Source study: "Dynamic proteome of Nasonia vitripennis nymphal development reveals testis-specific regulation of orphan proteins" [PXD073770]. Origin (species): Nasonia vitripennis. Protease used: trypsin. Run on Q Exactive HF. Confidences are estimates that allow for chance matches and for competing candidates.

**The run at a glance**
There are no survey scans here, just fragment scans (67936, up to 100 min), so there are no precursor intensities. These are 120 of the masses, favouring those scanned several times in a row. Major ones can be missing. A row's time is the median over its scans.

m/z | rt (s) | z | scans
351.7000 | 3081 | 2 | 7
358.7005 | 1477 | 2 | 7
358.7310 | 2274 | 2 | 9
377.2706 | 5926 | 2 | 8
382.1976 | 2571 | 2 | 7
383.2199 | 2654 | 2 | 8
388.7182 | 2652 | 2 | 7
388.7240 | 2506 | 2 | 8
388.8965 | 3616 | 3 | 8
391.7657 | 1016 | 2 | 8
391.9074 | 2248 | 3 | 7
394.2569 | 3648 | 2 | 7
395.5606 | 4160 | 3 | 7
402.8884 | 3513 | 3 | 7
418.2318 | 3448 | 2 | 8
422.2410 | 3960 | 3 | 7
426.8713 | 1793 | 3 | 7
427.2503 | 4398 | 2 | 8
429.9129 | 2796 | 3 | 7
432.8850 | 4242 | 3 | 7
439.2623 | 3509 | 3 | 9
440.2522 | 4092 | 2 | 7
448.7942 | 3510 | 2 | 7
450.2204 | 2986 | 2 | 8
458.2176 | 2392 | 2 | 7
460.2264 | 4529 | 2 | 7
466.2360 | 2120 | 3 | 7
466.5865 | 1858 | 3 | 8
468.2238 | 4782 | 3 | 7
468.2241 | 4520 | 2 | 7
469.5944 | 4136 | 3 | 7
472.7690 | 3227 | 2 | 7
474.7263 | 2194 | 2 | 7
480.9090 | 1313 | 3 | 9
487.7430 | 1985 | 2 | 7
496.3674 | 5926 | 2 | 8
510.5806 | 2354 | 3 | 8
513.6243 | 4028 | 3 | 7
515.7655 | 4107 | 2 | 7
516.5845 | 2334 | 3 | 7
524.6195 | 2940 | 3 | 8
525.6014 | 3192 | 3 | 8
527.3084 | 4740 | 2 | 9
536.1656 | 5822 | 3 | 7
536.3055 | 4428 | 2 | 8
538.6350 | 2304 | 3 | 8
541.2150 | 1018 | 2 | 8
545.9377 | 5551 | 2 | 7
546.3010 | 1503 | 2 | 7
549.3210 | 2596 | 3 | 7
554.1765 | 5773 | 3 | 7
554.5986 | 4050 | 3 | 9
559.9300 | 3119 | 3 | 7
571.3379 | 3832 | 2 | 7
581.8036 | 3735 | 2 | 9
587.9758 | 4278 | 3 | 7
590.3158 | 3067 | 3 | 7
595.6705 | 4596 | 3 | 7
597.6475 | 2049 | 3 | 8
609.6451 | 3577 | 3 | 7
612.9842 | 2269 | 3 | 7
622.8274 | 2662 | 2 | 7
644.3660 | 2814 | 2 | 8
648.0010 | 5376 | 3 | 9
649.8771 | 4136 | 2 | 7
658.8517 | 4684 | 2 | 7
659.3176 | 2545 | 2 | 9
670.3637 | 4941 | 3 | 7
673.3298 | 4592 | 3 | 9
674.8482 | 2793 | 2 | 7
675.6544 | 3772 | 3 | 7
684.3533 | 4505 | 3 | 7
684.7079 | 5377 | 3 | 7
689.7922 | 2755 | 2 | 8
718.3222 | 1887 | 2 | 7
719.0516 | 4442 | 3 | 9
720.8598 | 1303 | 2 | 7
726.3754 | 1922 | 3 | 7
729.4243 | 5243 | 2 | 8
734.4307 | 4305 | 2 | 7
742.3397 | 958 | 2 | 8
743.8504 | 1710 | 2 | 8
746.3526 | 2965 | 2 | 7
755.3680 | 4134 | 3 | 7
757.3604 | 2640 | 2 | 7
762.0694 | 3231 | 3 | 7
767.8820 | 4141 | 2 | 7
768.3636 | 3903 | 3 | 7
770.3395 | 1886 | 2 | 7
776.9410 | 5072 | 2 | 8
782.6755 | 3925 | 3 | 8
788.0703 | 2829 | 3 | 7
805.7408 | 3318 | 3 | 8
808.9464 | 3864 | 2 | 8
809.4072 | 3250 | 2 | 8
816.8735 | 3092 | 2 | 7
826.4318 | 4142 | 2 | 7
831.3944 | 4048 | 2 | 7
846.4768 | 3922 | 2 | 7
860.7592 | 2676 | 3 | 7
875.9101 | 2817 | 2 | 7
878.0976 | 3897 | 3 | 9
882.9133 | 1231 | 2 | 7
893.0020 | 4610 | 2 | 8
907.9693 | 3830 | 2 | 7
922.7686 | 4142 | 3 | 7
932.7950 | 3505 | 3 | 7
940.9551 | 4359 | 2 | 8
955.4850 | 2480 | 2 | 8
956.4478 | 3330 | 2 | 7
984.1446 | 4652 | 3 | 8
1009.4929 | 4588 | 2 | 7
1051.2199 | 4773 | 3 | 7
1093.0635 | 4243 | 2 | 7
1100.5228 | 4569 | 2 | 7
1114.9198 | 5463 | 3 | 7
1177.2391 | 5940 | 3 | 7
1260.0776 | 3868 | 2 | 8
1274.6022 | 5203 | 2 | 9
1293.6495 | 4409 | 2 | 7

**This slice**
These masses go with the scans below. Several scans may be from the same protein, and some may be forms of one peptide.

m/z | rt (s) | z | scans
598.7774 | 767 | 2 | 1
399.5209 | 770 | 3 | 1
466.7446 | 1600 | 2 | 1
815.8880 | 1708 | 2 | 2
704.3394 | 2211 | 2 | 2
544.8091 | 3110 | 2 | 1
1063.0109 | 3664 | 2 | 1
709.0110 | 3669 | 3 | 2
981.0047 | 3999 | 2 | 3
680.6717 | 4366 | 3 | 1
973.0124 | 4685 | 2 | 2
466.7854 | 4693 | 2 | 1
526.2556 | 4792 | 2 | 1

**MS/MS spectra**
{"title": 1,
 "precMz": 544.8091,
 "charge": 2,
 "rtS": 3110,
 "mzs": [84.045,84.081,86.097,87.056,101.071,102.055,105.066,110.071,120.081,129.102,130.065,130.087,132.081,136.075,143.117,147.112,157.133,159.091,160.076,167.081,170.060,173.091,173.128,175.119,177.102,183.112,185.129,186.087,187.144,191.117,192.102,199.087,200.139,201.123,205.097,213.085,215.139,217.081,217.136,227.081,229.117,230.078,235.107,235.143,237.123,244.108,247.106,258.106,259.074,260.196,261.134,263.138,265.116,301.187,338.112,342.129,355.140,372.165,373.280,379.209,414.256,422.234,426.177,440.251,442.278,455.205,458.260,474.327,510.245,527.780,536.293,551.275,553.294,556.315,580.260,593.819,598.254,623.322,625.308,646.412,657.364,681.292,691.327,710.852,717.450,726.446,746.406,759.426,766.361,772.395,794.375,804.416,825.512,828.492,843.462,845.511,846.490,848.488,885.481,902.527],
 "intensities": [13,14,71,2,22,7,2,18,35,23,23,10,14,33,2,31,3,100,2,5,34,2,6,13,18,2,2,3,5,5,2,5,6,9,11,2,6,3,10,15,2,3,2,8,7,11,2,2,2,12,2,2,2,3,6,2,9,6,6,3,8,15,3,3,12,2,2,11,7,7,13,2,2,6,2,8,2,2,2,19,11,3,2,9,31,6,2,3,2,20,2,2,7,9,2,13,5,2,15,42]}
First choice: WGQATATLLK [99%]
Protein: palmitoyl-protein hydrolase (A0A7M7G4V1)
Labelled peaks: [(147.112, "y1"), (260.196, "y2"), (373.280, "y3"), (474.327, "y4"), (646.412, "y6"), (717.450, "y7"), (845.511, "y8"), (902.527, "y9"), (244.108, "b2"), (372.165, "b3"), (129.102, "y1-H2O"), (130.087, "y1-NH3"), (414.256, "y8-H2O++"), (355.140, "b3-NH3"), (426.177, "b4-NH3"), (598.254, "b6-NH3"), (536.293, "prec-NH3++"), (173.091, "AT internal"), (186.087, "GQ internal"), (187.144, "TL-CO internal"), (215.139, "TL internal"), (84.045, "imm. Q-NH3"), (84.081, "imm. K-NH3"), (86.097, "imm. L/I"), (101.071, "imm. Q"), (159.091, "imm. W")]

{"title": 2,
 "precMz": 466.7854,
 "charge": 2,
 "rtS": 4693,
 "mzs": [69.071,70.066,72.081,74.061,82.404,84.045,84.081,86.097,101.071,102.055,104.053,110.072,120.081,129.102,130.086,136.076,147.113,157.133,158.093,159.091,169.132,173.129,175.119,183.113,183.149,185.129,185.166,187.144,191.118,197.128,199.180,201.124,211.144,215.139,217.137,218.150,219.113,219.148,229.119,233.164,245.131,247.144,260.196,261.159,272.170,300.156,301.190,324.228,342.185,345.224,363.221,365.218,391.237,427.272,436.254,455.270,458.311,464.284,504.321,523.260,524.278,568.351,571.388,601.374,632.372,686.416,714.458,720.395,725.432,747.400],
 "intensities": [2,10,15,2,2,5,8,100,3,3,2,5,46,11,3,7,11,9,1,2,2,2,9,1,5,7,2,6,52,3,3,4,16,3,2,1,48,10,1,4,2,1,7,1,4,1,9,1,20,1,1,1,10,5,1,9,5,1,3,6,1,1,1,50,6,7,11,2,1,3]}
First choice: AFIPLMLK [99%]
Protein: Nuclear respiratory factor 1 NLS/DNA-binding dimerisation domain-containing protein (100123022, A0A7M7QVH0)
Labelled peaks: [(147.113, "y1"), (260.196, "y2"), (391.237, "y3"), (504.321, "y4"), (601.374, "y5"), (301.190, "y5++"), (714.458, "y6"), (219.113, "b2"), (129.102, "y1-H2O"), (130.086, "y1-NH3"), (191.118, "a2"), (183.149, "IP-CO internal"), (211.144, "IP internal"), (217.137, "LM-CO internal"), (233.164, "FI-CO internal"), (245.131, "LM internal"), (261.159, "FI internal"), (324.228, "IPL internal"), (342.185, "PLM internal"), (455.270, "IPLM internal"), (70.066, "imm. P"), (84.081, "imm. K-NH3"), (86.097, "imm. L/I"), (104.053, "imm. M"), (120.081, "imm. F")]

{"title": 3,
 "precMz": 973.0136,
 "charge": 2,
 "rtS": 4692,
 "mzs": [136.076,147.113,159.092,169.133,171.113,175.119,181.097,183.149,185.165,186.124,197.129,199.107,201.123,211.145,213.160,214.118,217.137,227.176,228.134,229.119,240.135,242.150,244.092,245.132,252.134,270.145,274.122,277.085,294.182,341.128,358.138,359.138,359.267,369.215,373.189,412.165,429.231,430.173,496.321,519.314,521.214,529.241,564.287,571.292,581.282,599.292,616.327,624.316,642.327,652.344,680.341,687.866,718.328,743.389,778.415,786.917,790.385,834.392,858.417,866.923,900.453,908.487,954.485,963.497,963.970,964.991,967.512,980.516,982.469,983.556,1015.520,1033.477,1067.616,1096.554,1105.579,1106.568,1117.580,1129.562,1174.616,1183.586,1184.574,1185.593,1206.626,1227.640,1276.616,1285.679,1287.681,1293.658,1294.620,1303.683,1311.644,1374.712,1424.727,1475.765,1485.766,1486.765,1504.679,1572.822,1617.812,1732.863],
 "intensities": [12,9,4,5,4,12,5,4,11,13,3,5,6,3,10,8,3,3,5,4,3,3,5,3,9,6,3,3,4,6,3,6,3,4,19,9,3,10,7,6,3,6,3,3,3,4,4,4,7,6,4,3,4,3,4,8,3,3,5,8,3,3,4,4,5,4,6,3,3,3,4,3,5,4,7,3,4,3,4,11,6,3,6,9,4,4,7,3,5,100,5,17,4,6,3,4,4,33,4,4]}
First choice: VIC[+57.0215]PTAPTMPVTLNAGFR [90%]
Protein: palmitoyl-protein hydrolase (A0A7M7G4V1)
Labelled peaks: [(175.119, "y1"), (564.287, "y5"), (778.415, "y7"), (1105.579, "y10"), (1206.626, "y11"), (1303.683, "y12"), (652.344, "y12++"), (1374.712, "y13"), (687.866, "y13++"), (1475.765, "y14"), (1572.822, "y15"), (786.917, "y15++"), (1732.863, "y16"), (866.923, "y16++"), (213.160, "b2"), (373.189, "b3"), (571.292, "b5"), (642.327, "b6"), (1285.679, "y12-H2O"), (858.417, "y16-NH3++"), (624.316, "b6-H2O"), (185.165, "a2"), (169.133, "PV-CO internal"), (171.113, "PT-CO internal"), (181.097, "PT-H2O internal"), (197.129, "PV internal"), (199.107, "PT internal"), (201.123, "VT internal"), (228.134, "LN internal"), (252.134, "PTA-H2O internal"), (270.145, "PTA internal"), (274.122, "IC[+57.0215] internal"), (341.128, "C[+57.0215]PT-H2O internal"), (359.138, "C[+57.0215]PT internal"), (430.173, "C[+57.0215]PTA internal")]

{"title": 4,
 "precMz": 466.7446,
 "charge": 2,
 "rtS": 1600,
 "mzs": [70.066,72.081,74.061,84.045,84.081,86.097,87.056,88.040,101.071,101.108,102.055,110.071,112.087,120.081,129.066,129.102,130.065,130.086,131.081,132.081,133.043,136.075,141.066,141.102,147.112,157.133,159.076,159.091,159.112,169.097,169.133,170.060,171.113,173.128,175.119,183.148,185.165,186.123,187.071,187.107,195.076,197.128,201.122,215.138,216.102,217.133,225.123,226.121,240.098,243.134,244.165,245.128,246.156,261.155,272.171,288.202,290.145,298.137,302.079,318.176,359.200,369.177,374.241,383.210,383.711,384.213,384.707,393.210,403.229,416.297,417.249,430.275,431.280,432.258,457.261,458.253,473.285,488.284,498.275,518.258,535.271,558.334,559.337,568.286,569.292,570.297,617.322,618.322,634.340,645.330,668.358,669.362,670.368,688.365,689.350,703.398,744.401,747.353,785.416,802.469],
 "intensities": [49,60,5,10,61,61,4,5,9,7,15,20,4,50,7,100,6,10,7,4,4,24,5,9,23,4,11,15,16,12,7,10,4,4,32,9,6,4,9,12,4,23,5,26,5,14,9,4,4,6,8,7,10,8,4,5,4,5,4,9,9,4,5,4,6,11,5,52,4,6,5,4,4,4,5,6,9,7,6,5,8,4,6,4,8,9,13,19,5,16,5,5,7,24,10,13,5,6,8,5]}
First choice: FPAEAVGNK [99%]
Protein: palmitoyl-protein hydrolase (A0A7M7G4V1)
Labelled peaks: [(147.112, "y1"), (261.155, "y2"), (318.176, "y3"), (417.249, "y4"), (488.284, "y5"), (617.322, "y6"), (688.365, "y7"), (785.416, "y8"), (393.210, "y8++"), (245.128, "b2"), (129.102, "y1-H2O"), (130.086, "y1-NH3"), (217.133, "a2"), (298.137, "PAE internal"), (369.177, "PAEA internal"), (70.066, "imm. P"), (72.081, "imm. V"), (84.045, "imm. E-H2O"), (84.081, "imm. K-NH3"), (87.056, "imm. N"), (101.108, "imm. K"), (102.055, "imm. E"), (120.081, "imm. F")]

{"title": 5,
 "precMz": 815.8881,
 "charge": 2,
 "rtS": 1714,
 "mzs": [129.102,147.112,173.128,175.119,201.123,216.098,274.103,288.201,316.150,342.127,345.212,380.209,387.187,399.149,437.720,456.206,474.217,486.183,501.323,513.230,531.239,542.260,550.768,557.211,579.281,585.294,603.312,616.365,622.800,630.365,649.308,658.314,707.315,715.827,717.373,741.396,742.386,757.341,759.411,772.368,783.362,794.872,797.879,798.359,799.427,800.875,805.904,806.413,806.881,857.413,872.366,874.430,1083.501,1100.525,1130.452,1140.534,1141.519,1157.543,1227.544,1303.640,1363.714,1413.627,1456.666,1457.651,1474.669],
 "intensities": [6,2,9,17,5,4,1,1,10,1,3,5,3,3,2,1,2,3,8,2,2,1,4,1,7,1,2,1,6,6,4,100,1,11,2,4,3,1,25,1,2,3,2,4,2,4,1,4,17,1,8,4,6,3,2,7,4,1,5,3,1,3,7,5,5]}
First choice: SLDASGPEDEEGIRR [99%]
Protein: palmitoyl-protein hydrolase (A0A7M7G4V1)
Labelled peaks: [(175.119, "y1"), (501.323, "y4"), (630.365, "y5"), (759.411, "y6"), (874.430, "y7"), (437.720, "y7++"), (1100.525, "y9"), (550.768, "y9++"), (1157.543, "y10"), (579.281, "y10++"), (622.800, "y11++"), (658.314, "y12++"), (715.827, "y13++"), (772.368, "y14++"), (201.123, "b2"), (316.150, "b3"), (387.187, "b4"), (474.217, "b5"), (531.239, "b6"), (757.341, "b8"), (872.366, "b9"), (1130.452, "b11"), (1456.666, "b14"), (741.396, "y6-H2O"), (742.386, "y6-NH3"), (857.413, "y7-NH3"), (1083.501, "y9-NH3"), (542.260, "y9-NH3++"), (1140.534, "y10-NH3"), (1227.544, "y11-NH3"), (649.308, "y12-H2O++"), (1413.627, "y13-NH3"), (707.315, "y13-NH3++"), (456.206, "b5-H2O"), (513.230, "b6-H2O"), (173.128, "a2"), (806.881, "prec-H2O++"), (216.098, "ASG internal"), (274.103, "DAS internal"), (342.127, "PED internal"), (399.149, "GPED internal")]

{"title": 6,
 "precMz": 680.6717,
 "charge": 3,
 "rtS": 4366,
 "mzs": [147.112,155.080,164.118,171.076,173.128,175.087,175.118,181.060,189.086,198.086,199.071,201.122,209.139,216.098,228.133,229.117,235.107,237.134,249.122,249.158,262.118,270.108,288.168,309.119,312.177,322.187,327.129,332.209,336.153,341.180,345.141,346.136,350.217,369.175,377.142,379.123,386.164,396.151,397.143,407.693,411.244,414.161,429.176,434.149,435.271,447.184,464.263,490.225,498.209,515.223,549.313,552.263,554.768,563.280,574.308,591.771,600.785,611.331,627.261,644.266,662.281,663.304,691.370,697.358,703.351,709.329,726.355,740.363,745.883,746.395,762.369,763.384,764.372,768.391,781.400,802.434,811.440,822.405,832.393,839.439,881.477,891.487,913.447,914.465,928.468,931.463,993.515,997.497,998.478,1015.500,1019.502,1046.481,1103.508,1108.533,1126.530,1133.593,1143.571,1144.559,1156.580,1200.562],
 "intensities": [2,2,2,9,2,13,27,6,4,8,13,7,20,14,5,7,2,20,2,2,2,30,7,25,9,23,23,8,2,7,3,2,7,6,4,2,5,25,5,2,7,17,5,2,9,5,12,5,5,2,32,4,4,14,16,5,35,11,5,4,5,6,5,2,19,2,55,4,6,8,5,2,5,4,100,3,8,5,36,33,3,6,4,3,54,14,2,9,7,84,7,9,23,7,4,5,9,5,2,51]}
First choice: no peptide assigned
Seems to contain ions of: HVINFDLPGDVEEYVHR (3+), giving y1 175.118, b2 237.134, y2 312.177, b3 350.217, y3 411.244, b4 464.263, y4 574.308, b5 611.331, y5 703.351, b6 726.355, y6 832.393, b7 839.439, y7 931.463, b9 993.515, y9 1103.508, y10 1200.562

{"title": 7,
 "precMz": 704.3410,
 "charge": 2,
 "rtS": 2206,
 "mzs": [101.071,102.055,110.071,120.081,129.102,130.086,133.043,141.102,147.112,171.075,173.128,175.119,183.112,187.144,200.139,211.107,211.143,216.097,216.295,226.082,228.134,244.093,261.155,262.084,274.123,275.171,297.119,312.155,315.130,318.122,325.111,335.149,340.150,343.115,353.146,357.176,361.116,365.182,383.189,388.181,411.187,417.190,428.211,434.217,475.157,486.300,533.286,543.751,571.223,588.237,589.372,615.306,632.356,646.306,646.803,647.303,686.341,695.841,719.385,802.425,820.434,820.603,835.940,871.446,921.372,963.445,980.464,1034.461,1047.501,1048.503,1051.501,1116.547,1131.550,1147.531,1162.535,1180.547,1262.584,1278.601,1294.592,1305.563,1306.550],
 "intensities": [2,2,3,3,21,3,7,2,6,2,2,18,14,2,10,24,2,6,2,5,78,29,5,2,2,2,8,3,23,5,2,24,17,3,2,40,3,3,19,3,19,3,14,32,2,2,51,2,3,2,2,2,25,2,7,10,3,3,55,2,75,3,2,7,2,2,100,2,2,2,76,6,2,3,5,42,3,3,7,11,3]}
First choice: LNEAC[+57.0215]TSVVVC[+57.0215]R [99%]
Protein: Chitin-binding type-2 domain-containing protein (A0A7M7G9N8)
Labelled peaks: [(175.119, "y1"), (335.149, "y2"), (434.217, "y3"), (533.286, "y4"), (632.356, "y5"), (719.385, "y6"), (820.434, "y7"), (980.464, "y8"), (1051.501, "y9"), (1180.547, "y10"), (1294.592, "y11"), (228.134, "b2"), (357.176, "b3"), (428.211, "b4"), (318.122, "y2-NH3"), (417.190, "y3-NH3"), (802.425, "y7-H2O"), (963.445, "y8-NH3"), (1162.535, "y10-H2O"), (211.107, "b2-NH3"), (340.150, "b3-NH3"), (411.187, "b4-NH3"), (571.223, "b5-NH3"), (200.139, "a2"), (216.097, "NE-CO internal"), (226.082, "NE-H2O internal"), (244.093, "NE internal"), (262.084, "C[+57.0215]T internal"), (297.119, "NEA-H2O internal"), (315.130, "NEA internal"), (361.116, "EAC[+57.0215] internal"), (475.157, "NEAC[+57.0215] internal"), (102.055, "imm. E"), (133.043, "imm. C(cam)")]

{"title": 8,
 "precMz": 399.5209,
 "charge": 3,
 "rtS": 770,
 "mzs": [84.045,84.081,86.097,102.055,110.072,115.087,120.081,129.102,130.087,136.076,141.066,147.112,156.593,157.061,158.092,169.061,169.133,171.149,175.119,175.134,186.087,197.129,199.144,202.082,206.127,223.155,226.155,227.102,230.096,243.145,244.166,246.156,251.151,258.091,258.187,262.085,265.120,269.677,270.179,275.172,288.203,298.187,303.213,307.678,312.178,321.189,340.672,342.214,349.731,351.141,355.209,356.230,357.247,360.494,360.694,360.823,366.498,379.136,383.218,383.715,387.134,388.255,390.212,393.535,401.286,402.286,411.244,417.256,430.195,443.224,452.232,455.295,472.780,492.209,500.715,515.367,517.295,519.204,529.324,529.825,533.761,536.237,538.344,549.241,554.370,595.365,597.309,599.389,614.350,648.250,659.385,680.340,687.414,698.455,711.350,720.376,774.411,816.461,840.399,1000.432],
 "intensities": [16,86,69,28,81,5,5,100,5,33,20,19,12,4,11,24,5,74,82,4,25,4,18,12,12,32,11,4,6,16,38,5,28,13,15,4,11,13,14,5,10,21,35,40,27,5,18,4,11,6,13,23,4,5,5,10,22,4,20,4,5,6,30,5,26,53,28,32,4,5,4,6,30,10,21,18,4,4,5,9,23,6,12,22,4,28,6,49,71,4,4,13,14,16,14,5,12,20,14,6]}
First choice: VPC[+57.0215]ENGEVHR [99%]
Protein: Chitin-binding type-2 domain-containing protein (A0A7M7G9N8)
Labelled peaks: [(175.119, "y1"), (312.178, "y2"), (156.593, "y2++"), (411.244, "y3"), (206.127, "y3++"), (597.309, "y5"), (711.350, "y6"), (840.399, "y7"), (1000.432, "y8"), (500.715, "y8++"), (549.241, "y9++"), (366.498, "y9+++"), (197.129, "b2"), (158.092, "y1-NH3"), (492.209, "y8-NH3++"), (169.133, "a2"), (84.045, "imm. E-H2O"), (102.055, "imm. E"), (110.072, "imm. H")]
Another precursor seems to contribute: HIKEGDIVKR (3+), giving b2 251.151, y2 303.213, y4 515.367, b6 680.340, y6 687.414, y7 816.461

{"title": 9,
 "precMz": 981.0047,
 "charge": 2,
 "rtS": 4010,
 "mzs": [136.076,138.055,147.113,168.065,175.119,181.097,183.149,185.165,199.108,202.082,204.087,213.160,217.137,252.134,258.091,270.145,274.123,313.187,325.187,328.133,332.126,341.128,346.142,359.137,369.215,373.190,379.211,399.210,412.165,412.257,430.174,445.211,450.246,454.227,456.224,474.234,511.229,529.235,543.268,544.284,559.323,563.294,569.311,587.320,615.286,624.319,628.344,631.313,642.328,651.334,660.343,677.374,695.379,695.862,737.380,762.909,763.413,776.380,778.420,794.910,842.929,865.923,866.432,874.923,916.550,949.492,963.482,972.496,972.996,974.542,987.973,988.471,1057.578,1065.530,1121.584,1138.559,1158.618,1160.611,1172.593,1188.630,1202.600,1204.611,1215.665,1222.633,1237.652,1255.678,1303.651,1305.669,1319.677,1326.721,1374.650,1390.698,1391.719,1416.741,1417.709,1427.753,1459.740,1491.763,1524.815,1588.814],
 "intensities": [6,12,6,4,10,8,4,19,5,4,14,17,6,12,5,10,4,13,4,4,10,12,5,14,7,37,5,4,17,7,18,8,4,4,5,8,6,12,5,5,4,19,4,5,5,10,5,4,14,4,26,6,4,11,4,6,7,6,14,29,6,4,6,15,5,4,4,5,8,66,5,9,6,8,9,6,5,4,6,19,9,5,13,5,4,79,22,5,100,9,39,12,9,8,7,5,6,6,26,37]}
Against scan 3, the neutral mass is about 15.98 Da heavier. The peaks in common include that scan's b2, b3, b6, y1 and y7. Shifted by that mass, divided by the ion's charge: that scan's y10 to 1121.584, y11 to 1222.633, y12 to 1319.677, y12++ to 660.343, y13++ to 695.862.
First choice: VIC[+57.0215]PTAPTM[+15.9949]PVTLNAGFR [99%]
Protein: palmitoyl-protein hydrolase (A0A7M7G4V1)
Labelled peaks: [(175.119, "y1"), (379.211, "y3"), (450.246, "y4"), (677.374, "y6"), (778.420, "y7"), (974.542, "y9"), (1121.584, "y10"), (1222.633, "y11"), (1319.677, "y12"), (660.343, "y12++"), (695.862, "y13++"), (1491.763, "y14"), (1588.814, "y15"), (794.910, "y15++"), (874.923, "y16++"), (213.160, "b2"), (373.190, "b3"), (642.328, "b6"), (1057.578, "y10-CH4SO"), (1204.611, "y11-H2O"), (1255.678, "y12-CH4SO"), (628.344, "y12-CH4SO++"), (651.334, "y12-H2O++"), (1326.721, "y13-CH4SO"), (737.380, "y14-H2O++"), (1524.815, "y15-CH4SO"), (762.909, "y15-CH4SO++"), (842.929, "y16-CH4SO++"), (865.923, "y16-H2O++"), (624.319, "b6-H2O"), (185.165, "a2"), (972.496, "prec-NH3++"), (181.097, "PT-H2O internal"), (199.108, "PT internal"), (252.134, "PTA-H2O internal"), (258.091, "C[+57.0215]P internal"), (270.145, "PTA internal"), (274.123, "IC[+57.0215] internal"), (328.133, "PTM[+15.9949]-H2O internal"), (341.128, "C[+57.0215]PT-H2O internal"), (346.142, "PTM[+15.9949] internal"), (359.137, "C[+57.0215]PT internal"), (430.174, "C[+57.0215]PTA internal"), (763.413, "y15-CH4SO++ isotope"), (866.432, "y16-H2O++ isotope"), (972.996, "prec-NH3++ isotope")]
Another precursor seems to contribute: AMEIVLTGQQITAQEAEK (2+), giving y1 147.113, b3 332.126, b4 445.211, b5 544.284, y7 776.380, y11 1202.600, y12 1303.651, y13 1416.741

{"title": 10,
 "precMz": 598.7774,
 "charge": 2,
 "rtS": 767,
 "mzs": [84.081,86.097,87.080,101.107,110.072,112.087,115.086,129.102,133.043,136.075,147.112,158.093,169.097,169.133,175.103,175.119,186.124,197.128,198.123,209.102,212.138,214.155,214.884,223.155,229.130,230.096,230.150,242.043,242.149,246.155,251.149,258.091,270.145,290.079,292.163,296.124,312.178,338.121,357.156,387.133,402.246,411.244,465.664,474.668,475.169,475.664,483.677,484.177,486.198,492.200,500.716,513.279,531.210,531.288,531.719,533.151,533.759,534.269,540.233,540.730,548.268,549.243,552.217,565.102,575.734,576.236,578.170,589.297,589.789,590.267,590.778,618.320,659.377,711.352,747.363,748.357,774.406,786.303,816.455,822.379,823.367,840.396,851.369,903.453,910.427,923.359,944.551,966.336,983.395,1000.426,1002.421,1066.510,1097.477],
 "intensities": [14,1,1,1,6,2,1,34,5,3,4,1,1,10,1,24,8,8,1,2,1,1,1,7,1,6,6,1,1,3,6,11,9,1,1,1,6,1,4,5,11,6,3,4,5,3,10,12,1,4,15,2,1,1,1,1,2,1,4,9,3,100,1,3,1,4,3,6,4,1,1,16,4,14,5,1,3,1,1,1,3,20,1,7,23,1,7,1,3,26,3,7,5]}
Same neutral mass as scan 8, at another charge and at about the same time. The peaks in common include scan 8's y1, y2, y3, y6, y7, y8, y8++ and y9++.
First choice: VPC[+57.0215]ENGEVHR [99%]
Protein: Chitin-binding type-2 domain-containing protein (A0A7M7G9N8)
Labelled peaks: [(175.119, "y1"), (312.178, "y2"), (411.244, "y3"), (711.352, "y6"), (840.396, "y7"), (1000.426, "y8"), (500.716, "y8++"), (1097.477, "y9"), (549.243, "y9++"), (197.128, "b2"), (357.156, "b3"), (486.198, "b4"), (786.303, "b7"), (158.093, "y1-NH3"), (822.379, "y7-H2O"), (823.367, "y7-NH3"), (983.395, "y8-NH3"), (492.200, "y8-NH3++"), (540.233, "y9-H2O++"), (540.730, "y9-NH3++"), (169.133, "a2"), (590.267, "prec-NH3++"), (230.096, "PC[+57.0215]-CO internal"), (258.091, "PC[+57.0215] internal"), (290.079, "C[+57.0215]E internal"), (387.133, "PC[+57.0215]E internal"), (110.072, "imm. H"), (112.087, "imm. R-NH3"), (133.043, "imm. C(cam)")]

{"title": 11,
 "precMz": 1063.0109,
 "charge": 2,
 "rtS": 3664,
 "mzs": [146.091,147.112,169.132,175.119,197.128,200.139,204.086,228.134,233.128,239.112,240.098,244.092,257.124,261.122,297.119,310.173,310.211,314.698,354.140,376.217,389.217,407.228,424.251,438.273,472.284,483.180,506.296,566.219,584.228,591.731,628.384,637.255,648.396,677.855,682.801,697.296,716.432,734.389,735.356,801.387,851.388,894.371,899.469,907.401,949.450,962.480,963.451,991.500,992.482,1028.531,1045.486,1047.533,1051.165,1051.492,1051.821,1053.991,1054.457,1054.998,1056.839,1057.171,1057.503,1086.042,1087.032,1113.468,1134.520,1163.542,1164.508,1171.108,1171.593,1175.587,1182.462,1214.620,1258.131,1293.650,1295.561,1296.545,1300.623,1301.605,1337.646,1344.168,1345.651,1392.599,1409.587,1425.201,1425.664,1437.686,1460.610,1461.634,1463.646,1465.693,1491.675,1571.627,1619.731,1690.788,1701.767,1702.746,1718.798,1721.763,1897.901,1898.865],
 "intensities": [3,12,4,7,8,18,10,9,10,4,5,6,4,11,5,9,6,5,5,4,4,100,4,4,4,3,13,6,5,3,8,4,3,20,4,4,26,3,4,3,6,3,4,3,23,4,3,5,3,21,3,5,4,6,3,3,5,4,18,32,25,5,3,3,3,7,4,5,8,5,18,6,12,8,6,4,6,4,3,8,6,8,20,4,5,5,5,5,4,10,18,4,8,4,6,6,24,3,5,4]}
First choice: NIPVLQC[+57.0215]HGDC[+57.0215]DPIVPYK [99%]
Protein: palmitoyl-protein hydrolase (A0A7M7G4V1)
Labelled peaks: [(147.112, "y1"), (310.173, "y2"), (407.228, "y3"), (506.296, "y4"), (716.432, "y6"), (991.500, "y8"), (1163.542, "y10"), (1460.610, "y12"), (1701.767, "y14"), (851.388, "y14++"), (1897.901, "y16"), (949.450, "y16++"), (228.134, "b2"), (424.251, "b4"), (962.480, "b8"), (1134.520, "b10"), (1409.587, "b12"), (1619.731, "b14"), (1718.798, "b15"), (389.217, "y3-H2O"), (200.139, "a2"), (1053.991, "prec-H2O++"), (310.211, "IPV internal"), (438.273, "PVLQ internal"), (735.356, "PVLQC[+57.0215]H internal")]

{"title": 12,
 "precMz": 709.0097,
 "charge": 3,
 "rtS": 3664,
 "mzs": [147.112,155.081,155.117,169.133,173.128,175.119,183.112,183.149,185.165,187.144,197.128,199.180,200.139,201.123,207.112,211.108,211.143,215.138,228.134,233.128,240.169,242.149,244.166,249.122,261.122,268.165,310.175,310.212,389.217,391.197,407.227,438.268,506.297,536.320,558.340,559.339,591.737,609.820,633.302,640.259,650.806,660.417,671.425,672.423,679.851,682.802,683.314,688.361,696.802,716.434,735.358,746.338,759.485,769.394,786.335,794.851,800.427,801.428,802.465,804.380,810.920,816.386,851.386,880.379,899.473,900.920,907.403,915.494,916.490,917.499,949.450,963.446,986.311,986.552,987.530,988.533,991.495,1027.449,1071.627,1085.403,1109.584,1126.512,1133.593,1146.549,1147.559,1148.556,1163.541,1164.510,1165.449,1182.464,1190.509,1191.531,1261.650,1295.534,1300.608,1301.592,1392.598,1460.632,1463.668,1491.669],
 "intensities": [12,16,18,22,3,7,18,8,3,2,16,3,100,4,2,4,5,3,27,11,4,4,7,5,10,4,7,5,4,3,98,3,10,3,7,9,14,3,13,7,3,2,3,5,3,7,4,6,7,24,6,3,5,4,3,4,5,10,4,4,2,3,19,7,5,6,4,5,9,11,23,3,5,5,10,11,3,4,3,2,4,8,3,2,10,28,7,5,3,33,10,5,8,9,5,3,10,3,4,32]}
The same neutral mass as scan 11, at another charge and at about the same time. Recurring here: that scan's y3, y4, y6, y8, y10, y12, y14++ and y16++.
First choice: NIPVLQC[+57.0215]HGDC[+57.0215]DPIVPYK [99%]
Protein: palmitoyl-protein hydrolase (A0A7M7G4V1)
Labelled peaks: [(147.112, "y1"), (310.175, "y2"), (407.227, "y3"), (506.297, "y4"), (716.434, "y6"), (991.495, "y8"), (1163.541, "y10"), (1300.608, "y11"), (650.806, "y11++"), (1460.632, "y12"), (794.851, "y13++"), (851.386, "y14++"), (900.920, "y15++"), (949.450, "y16++"), (633.302, "y16+++"), (228.134, "b2"), (389.217, "y3-H2O"), (786.335, "y13-NH3++"), (211.108, "b2-NH3"), (200.139, "a2"), (310.212, "IPV internal"), (438.268, "PVLQ internal"), (735.358, "PVLQC[+57.0215]H internal")]

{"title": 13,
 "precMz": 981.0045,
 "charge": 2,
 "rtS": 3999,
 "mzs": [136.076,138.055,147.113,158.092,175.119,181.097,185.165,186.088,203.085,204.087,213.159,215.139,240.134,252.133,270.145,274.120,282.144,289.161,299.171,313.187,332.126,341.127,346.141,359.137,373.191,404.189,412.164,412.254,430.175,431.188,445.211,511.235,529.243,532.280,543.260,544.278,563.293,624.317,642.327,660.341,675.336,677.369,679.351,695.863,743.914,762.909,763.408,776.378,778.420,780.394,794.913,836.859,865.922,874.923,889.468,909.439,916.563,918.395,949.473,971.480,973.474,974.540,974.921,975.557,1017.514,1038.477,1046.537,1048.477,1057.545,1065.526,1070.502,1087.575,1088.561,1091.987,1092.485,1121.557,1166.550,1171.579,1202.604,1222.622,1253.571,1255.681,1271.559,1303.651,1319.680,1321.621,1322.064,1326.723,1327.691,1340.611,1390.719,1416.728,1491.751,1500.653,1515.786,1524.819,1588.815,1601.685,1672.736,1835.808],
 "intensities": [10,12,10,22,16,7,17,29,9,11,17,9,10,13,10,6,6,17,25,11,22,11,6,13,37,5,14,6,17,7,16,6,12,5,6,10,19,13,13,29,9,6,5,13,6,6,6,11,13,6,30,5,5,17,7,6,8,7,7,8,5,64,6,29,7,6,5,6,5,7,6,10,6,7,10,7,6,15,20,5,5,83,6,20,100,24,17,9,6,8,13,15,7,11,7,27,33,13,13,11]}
The same precursor as scan 9 and at about the same time. Shared peaks include that scan's y11, y12, y12++, y13++, y14, y15, y15++ and y16++.
First choice: VIC[+57.0215]PTAPTM[+15.9949]PVTLNAGFR [99%]
Protein: palmitoyl-protein hydrolase (A0A7M7G4V1)
Labelled peaks: [(175.119, "y1"), (677.369, "y6"), (778.420, "y7"), (974.540, "y9"), (1222.622, "y11"), (1319.680, "y12"), (660.341, "y12++"), (1390.719, "y13"), (695.863, "y13++"), (1491.751, "y14"), (1588.815, "y15"), (794.913, "y15++"), (874.923, "y16++"), (213.159, "b2"), (373.191, "b3"), (642.327, "b6"), (158.092, "y1-NH3"), (1255.681, "y12-CH4SO"), (1326.723, "y13-CH4SO"), (1524.819, "y15-CH4SO"), (762.909, "y15-CH4SO++"), (865.922, "y16-H2O++"), (624.317, "b6-H2O"), (185.165, "a2"), (252.133, "PTA-H2O internal"), (270.145, "PTA internal"), (341.127, "C[+57.0215]PT-H2O internal"), (346.141, "PTM[+15.9949] internal"), (359.137, "C[+57.0215]PT internal"), (430.175, "C[+57.0215]PTA internal"), (445.211, "TM[+15.9949]PV internal"), (763.408, "y15-CH4SO++ isotope")]
Another precursor seems to contribute: NAITDNESFLYATC[+57.0215]SSQEETFKDNR (3+), giving b2 186.088, y2 289.161, b3 299.171, y3 404.189, y4 532.280, y5 679.351, y6 780.394, y7 909.439, y8 1038.477, y9 1166.550, y10 1253.571, y11 1340.611, y13 1601.685

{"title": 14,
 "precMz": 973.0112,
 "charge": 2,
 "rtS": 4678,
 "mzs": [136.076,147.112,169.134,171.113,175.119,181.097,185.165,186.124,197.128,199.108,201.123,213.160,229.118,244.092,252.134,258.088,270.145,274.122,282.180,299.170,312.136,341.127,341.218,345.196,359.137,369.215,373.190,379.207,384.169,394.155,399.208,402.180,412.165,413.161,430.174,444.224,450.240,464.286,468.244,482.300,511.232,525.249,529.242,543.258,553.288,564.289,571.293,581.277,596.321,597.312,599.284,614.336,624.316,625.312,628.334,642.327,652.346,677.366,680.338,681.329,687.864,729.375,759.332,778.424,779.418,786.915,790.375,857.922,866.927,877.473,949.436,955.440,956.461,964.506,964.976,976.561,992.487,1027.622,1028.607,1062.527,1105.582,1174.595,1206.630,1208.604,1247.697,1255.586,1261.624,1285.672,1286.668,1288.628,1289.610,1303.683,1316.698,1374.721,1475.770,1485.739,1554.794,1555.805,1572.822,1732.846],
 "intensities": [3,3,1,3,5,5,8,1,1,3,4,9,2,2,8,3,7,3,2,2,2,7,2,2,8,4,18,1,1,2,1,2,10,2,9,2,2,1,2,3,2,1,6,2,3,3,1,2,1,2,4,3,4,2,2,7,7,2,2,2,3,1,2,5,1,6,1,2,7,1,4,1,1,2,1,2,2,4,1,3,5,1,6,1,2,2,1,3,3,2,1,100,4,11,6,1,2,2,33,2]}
The same precursor as scan 3 and at about the same time. Shared peaks include that scan's y12++, y13, y13++, y14, y15, y15++, y16 and y16++.
First choice: VIC[+57.0215]PTAPTMPVTLNAGFR [90%]
Protein: palmitoyl-protein hydrolase (A0A7M7G4V1)
Labelled peaks: [(175.119, "y1"), (379.207, "y3"), (564.289, "y5"), (677.366, "y6"), (778.424, "y7"), (1105.582, "y10"), (553.288, "y10++"), (1206.630, "y11"), (1303.683, "y12"), (652.346, "y12++"), (1374.721, "y13"), (687.864, "y13++"), (1475.770, "y14"), (1572.822, "y15"), (786.915, "y15++"), (1732.846, "y16"), (866.927, "y16++"), (213.160, "b2"), (373.190, "b3"), (571.293, "b5"), (642.327, "b6"), (1285.672, "y12-H2O"), (1286.668, "y12-NH3"), (729.375, "y14-H2O++"), (1554.794, "y15-H2O"), (1555.805, "y15-NH3"), (857.922, "y16-H2O++"), (624.316, "b6-H2O"), (185.165, "a2"), (345.196, "a3"), (614.336, "a6"), (169.134, "PV-CO internal"), (171.113, "PT-CO internal"), (181.097, "PT-H2O internal"), (197.128, "PV internal"), (199.108, "PT internal"), (201.123, "VT internal"), (252.134, "PTA-H2O internal"), (270.145, "PTA internal"), (274.122, "IC[+57.0215] internal"), (299.170, "LNA internal"), (341.127, "C[+57.0215]PT-H2O internal"), (359.137, "C[+57.0215]PT internal"), (430.174, "C[+57.0215]PTA internal"), (468.244, "PTAPT internal"), (599.284, "PTAPTM internal")]

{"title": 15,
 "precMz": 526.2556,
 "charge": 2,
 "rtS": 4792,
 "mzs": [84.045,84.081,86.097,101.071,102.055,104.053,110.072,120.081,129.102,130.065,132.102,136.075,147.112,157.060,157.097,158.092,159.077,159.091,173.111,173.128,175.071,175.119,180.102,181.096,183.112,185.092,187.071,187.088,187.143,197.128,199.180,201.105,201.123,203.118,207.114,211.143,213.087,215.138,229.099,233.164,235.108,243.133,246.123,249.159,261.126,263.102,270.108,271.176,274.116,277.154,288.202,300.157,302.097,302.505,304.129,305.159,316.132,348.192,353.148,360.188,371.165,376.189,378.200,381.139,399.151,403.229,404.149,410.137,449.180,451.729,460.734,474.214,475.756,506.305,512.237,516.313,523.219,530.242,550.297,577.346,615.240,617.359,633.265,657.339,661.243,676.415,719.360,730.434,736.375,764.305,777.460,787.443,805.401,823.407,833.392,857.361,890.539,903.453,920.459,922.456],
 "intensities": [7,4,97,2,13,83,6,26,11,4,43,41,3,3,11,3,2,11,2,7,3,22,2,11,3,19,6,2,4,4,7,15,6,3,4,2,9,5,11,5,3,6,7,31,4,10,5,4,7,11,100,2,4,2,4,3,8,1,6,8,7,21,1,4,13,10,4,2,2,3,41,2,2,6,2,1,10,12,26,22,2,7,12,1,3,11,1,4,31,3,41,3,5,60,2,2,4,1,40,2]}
First choice: MPSWFDLR [99%]
Protein: palmitoyl-protein hydrolase (A0A7M7G4V1)
Labelled peaks: [(175.119, "y1"), (288.202, "y2"), (403.229, "y3"), (550.297, "y4"), (736.375, "y5"), (823.407, "y6"), (920.459, "y7"), (460.734, "y7++"), (229.099, "b2"), (316.132, "b3"), (764.305, "b6"), (158.092, "y1-NH3"), (271.176, "y2-NH3"), (805.401, "y6-H2O"), (451.729, "y7-H2O++"), (201.105, "a2"), (157.097, "PS-CO internal"), (185.092, "PS internal"), (235.108, "FD-CO internal"), (246.123, "SW-CO internal"), (263.102, "FD internal"), (274.116, "SW internal"), (449.180, "WFD internal"), (633.265, "PSWFD internal"), (86.097, "imm. L/I"), (104.053, "imm. M"), (120.081, "imm. F"), (159.091, "imm. W")]

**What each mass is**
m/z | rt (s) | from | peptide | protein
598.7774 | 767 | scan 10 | VPC[+57.0215]ENGEVHR | Chitin-binding type-2 domain-containing protein (A0A7M7G9N8)
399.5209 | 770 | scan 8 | VPC[+57.0215]ENGEVHR | Chitin-binding type-2 domain-containing protein (A0A7M7G9N8)
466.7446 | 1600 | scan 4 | FPAEAVGNK | palmitoyl-protein hydrolase (A0A7M7G4V1)
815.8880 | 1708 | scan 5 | SLDASGPEDEEGIRR | palmitoyl-protein hydrolase (A0A7M7G4V1)
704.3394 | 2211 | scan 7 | LNEAC[+57.0215]TSVVVC[+57.0215]R | Chitin-binding type-2 domain-containing protein (A0A7M7G9N8)
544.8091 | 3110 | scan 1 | WGQATATLLK | palmitoyl-protein hydrolase (A0A7M7G4V1)
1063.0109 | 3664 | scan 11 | NIPVLQC[+57.0215]HGDC[+57.0215]DPIVPYK | palmitoyl-protein hydrolase (A0A7M7G4V1)
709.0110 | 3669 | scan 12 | NIPVLQC[+57.0215]HGDC[+57.0215]DPIVPYK | palmitoyl-protein hydrolase (A0A7M7G4V1)
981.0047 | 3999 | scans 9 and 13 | VIC[+57.0215]PTAPTM[+15.9949]PVTLNAGFR | palmitoyl-protein hydrolase (A0A7M7G4V1)
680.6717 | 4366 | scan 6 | no label | -
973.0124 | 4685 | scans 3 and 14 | VIC[+57.0215]PTAPTMPVTLNAGFR | palmitoyl-protein hydrolase (A0A7M7G4V1)
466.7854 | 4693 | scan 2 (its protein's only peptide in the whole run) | AFIPLMLK | Nuclear respiratory factor 1 NLS/DNA-binding dimerisation domain-containing protein (A0A7M7QVH0) (rests on one peptide)
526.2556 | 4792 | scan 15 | MPSWFDLR | palmitoyl-protein hydrolase (A0A7M7G4V1)

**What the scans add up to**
- Scans 1, 3, 4, 5, 9, 11, 12, 13, 14 and 15: 6 peptides of palmitoyl-protein hydrolase (A0A7M7G4V1). These scans cover residues 57-97 and 158-194 of its 230 residues.
- Scans 7, 8 and 10: 2 peptides of Chitin-binding type-2 domain-containing protein (A0A7M7G9N8). These scans cover residues 513-534 of its 564 residues.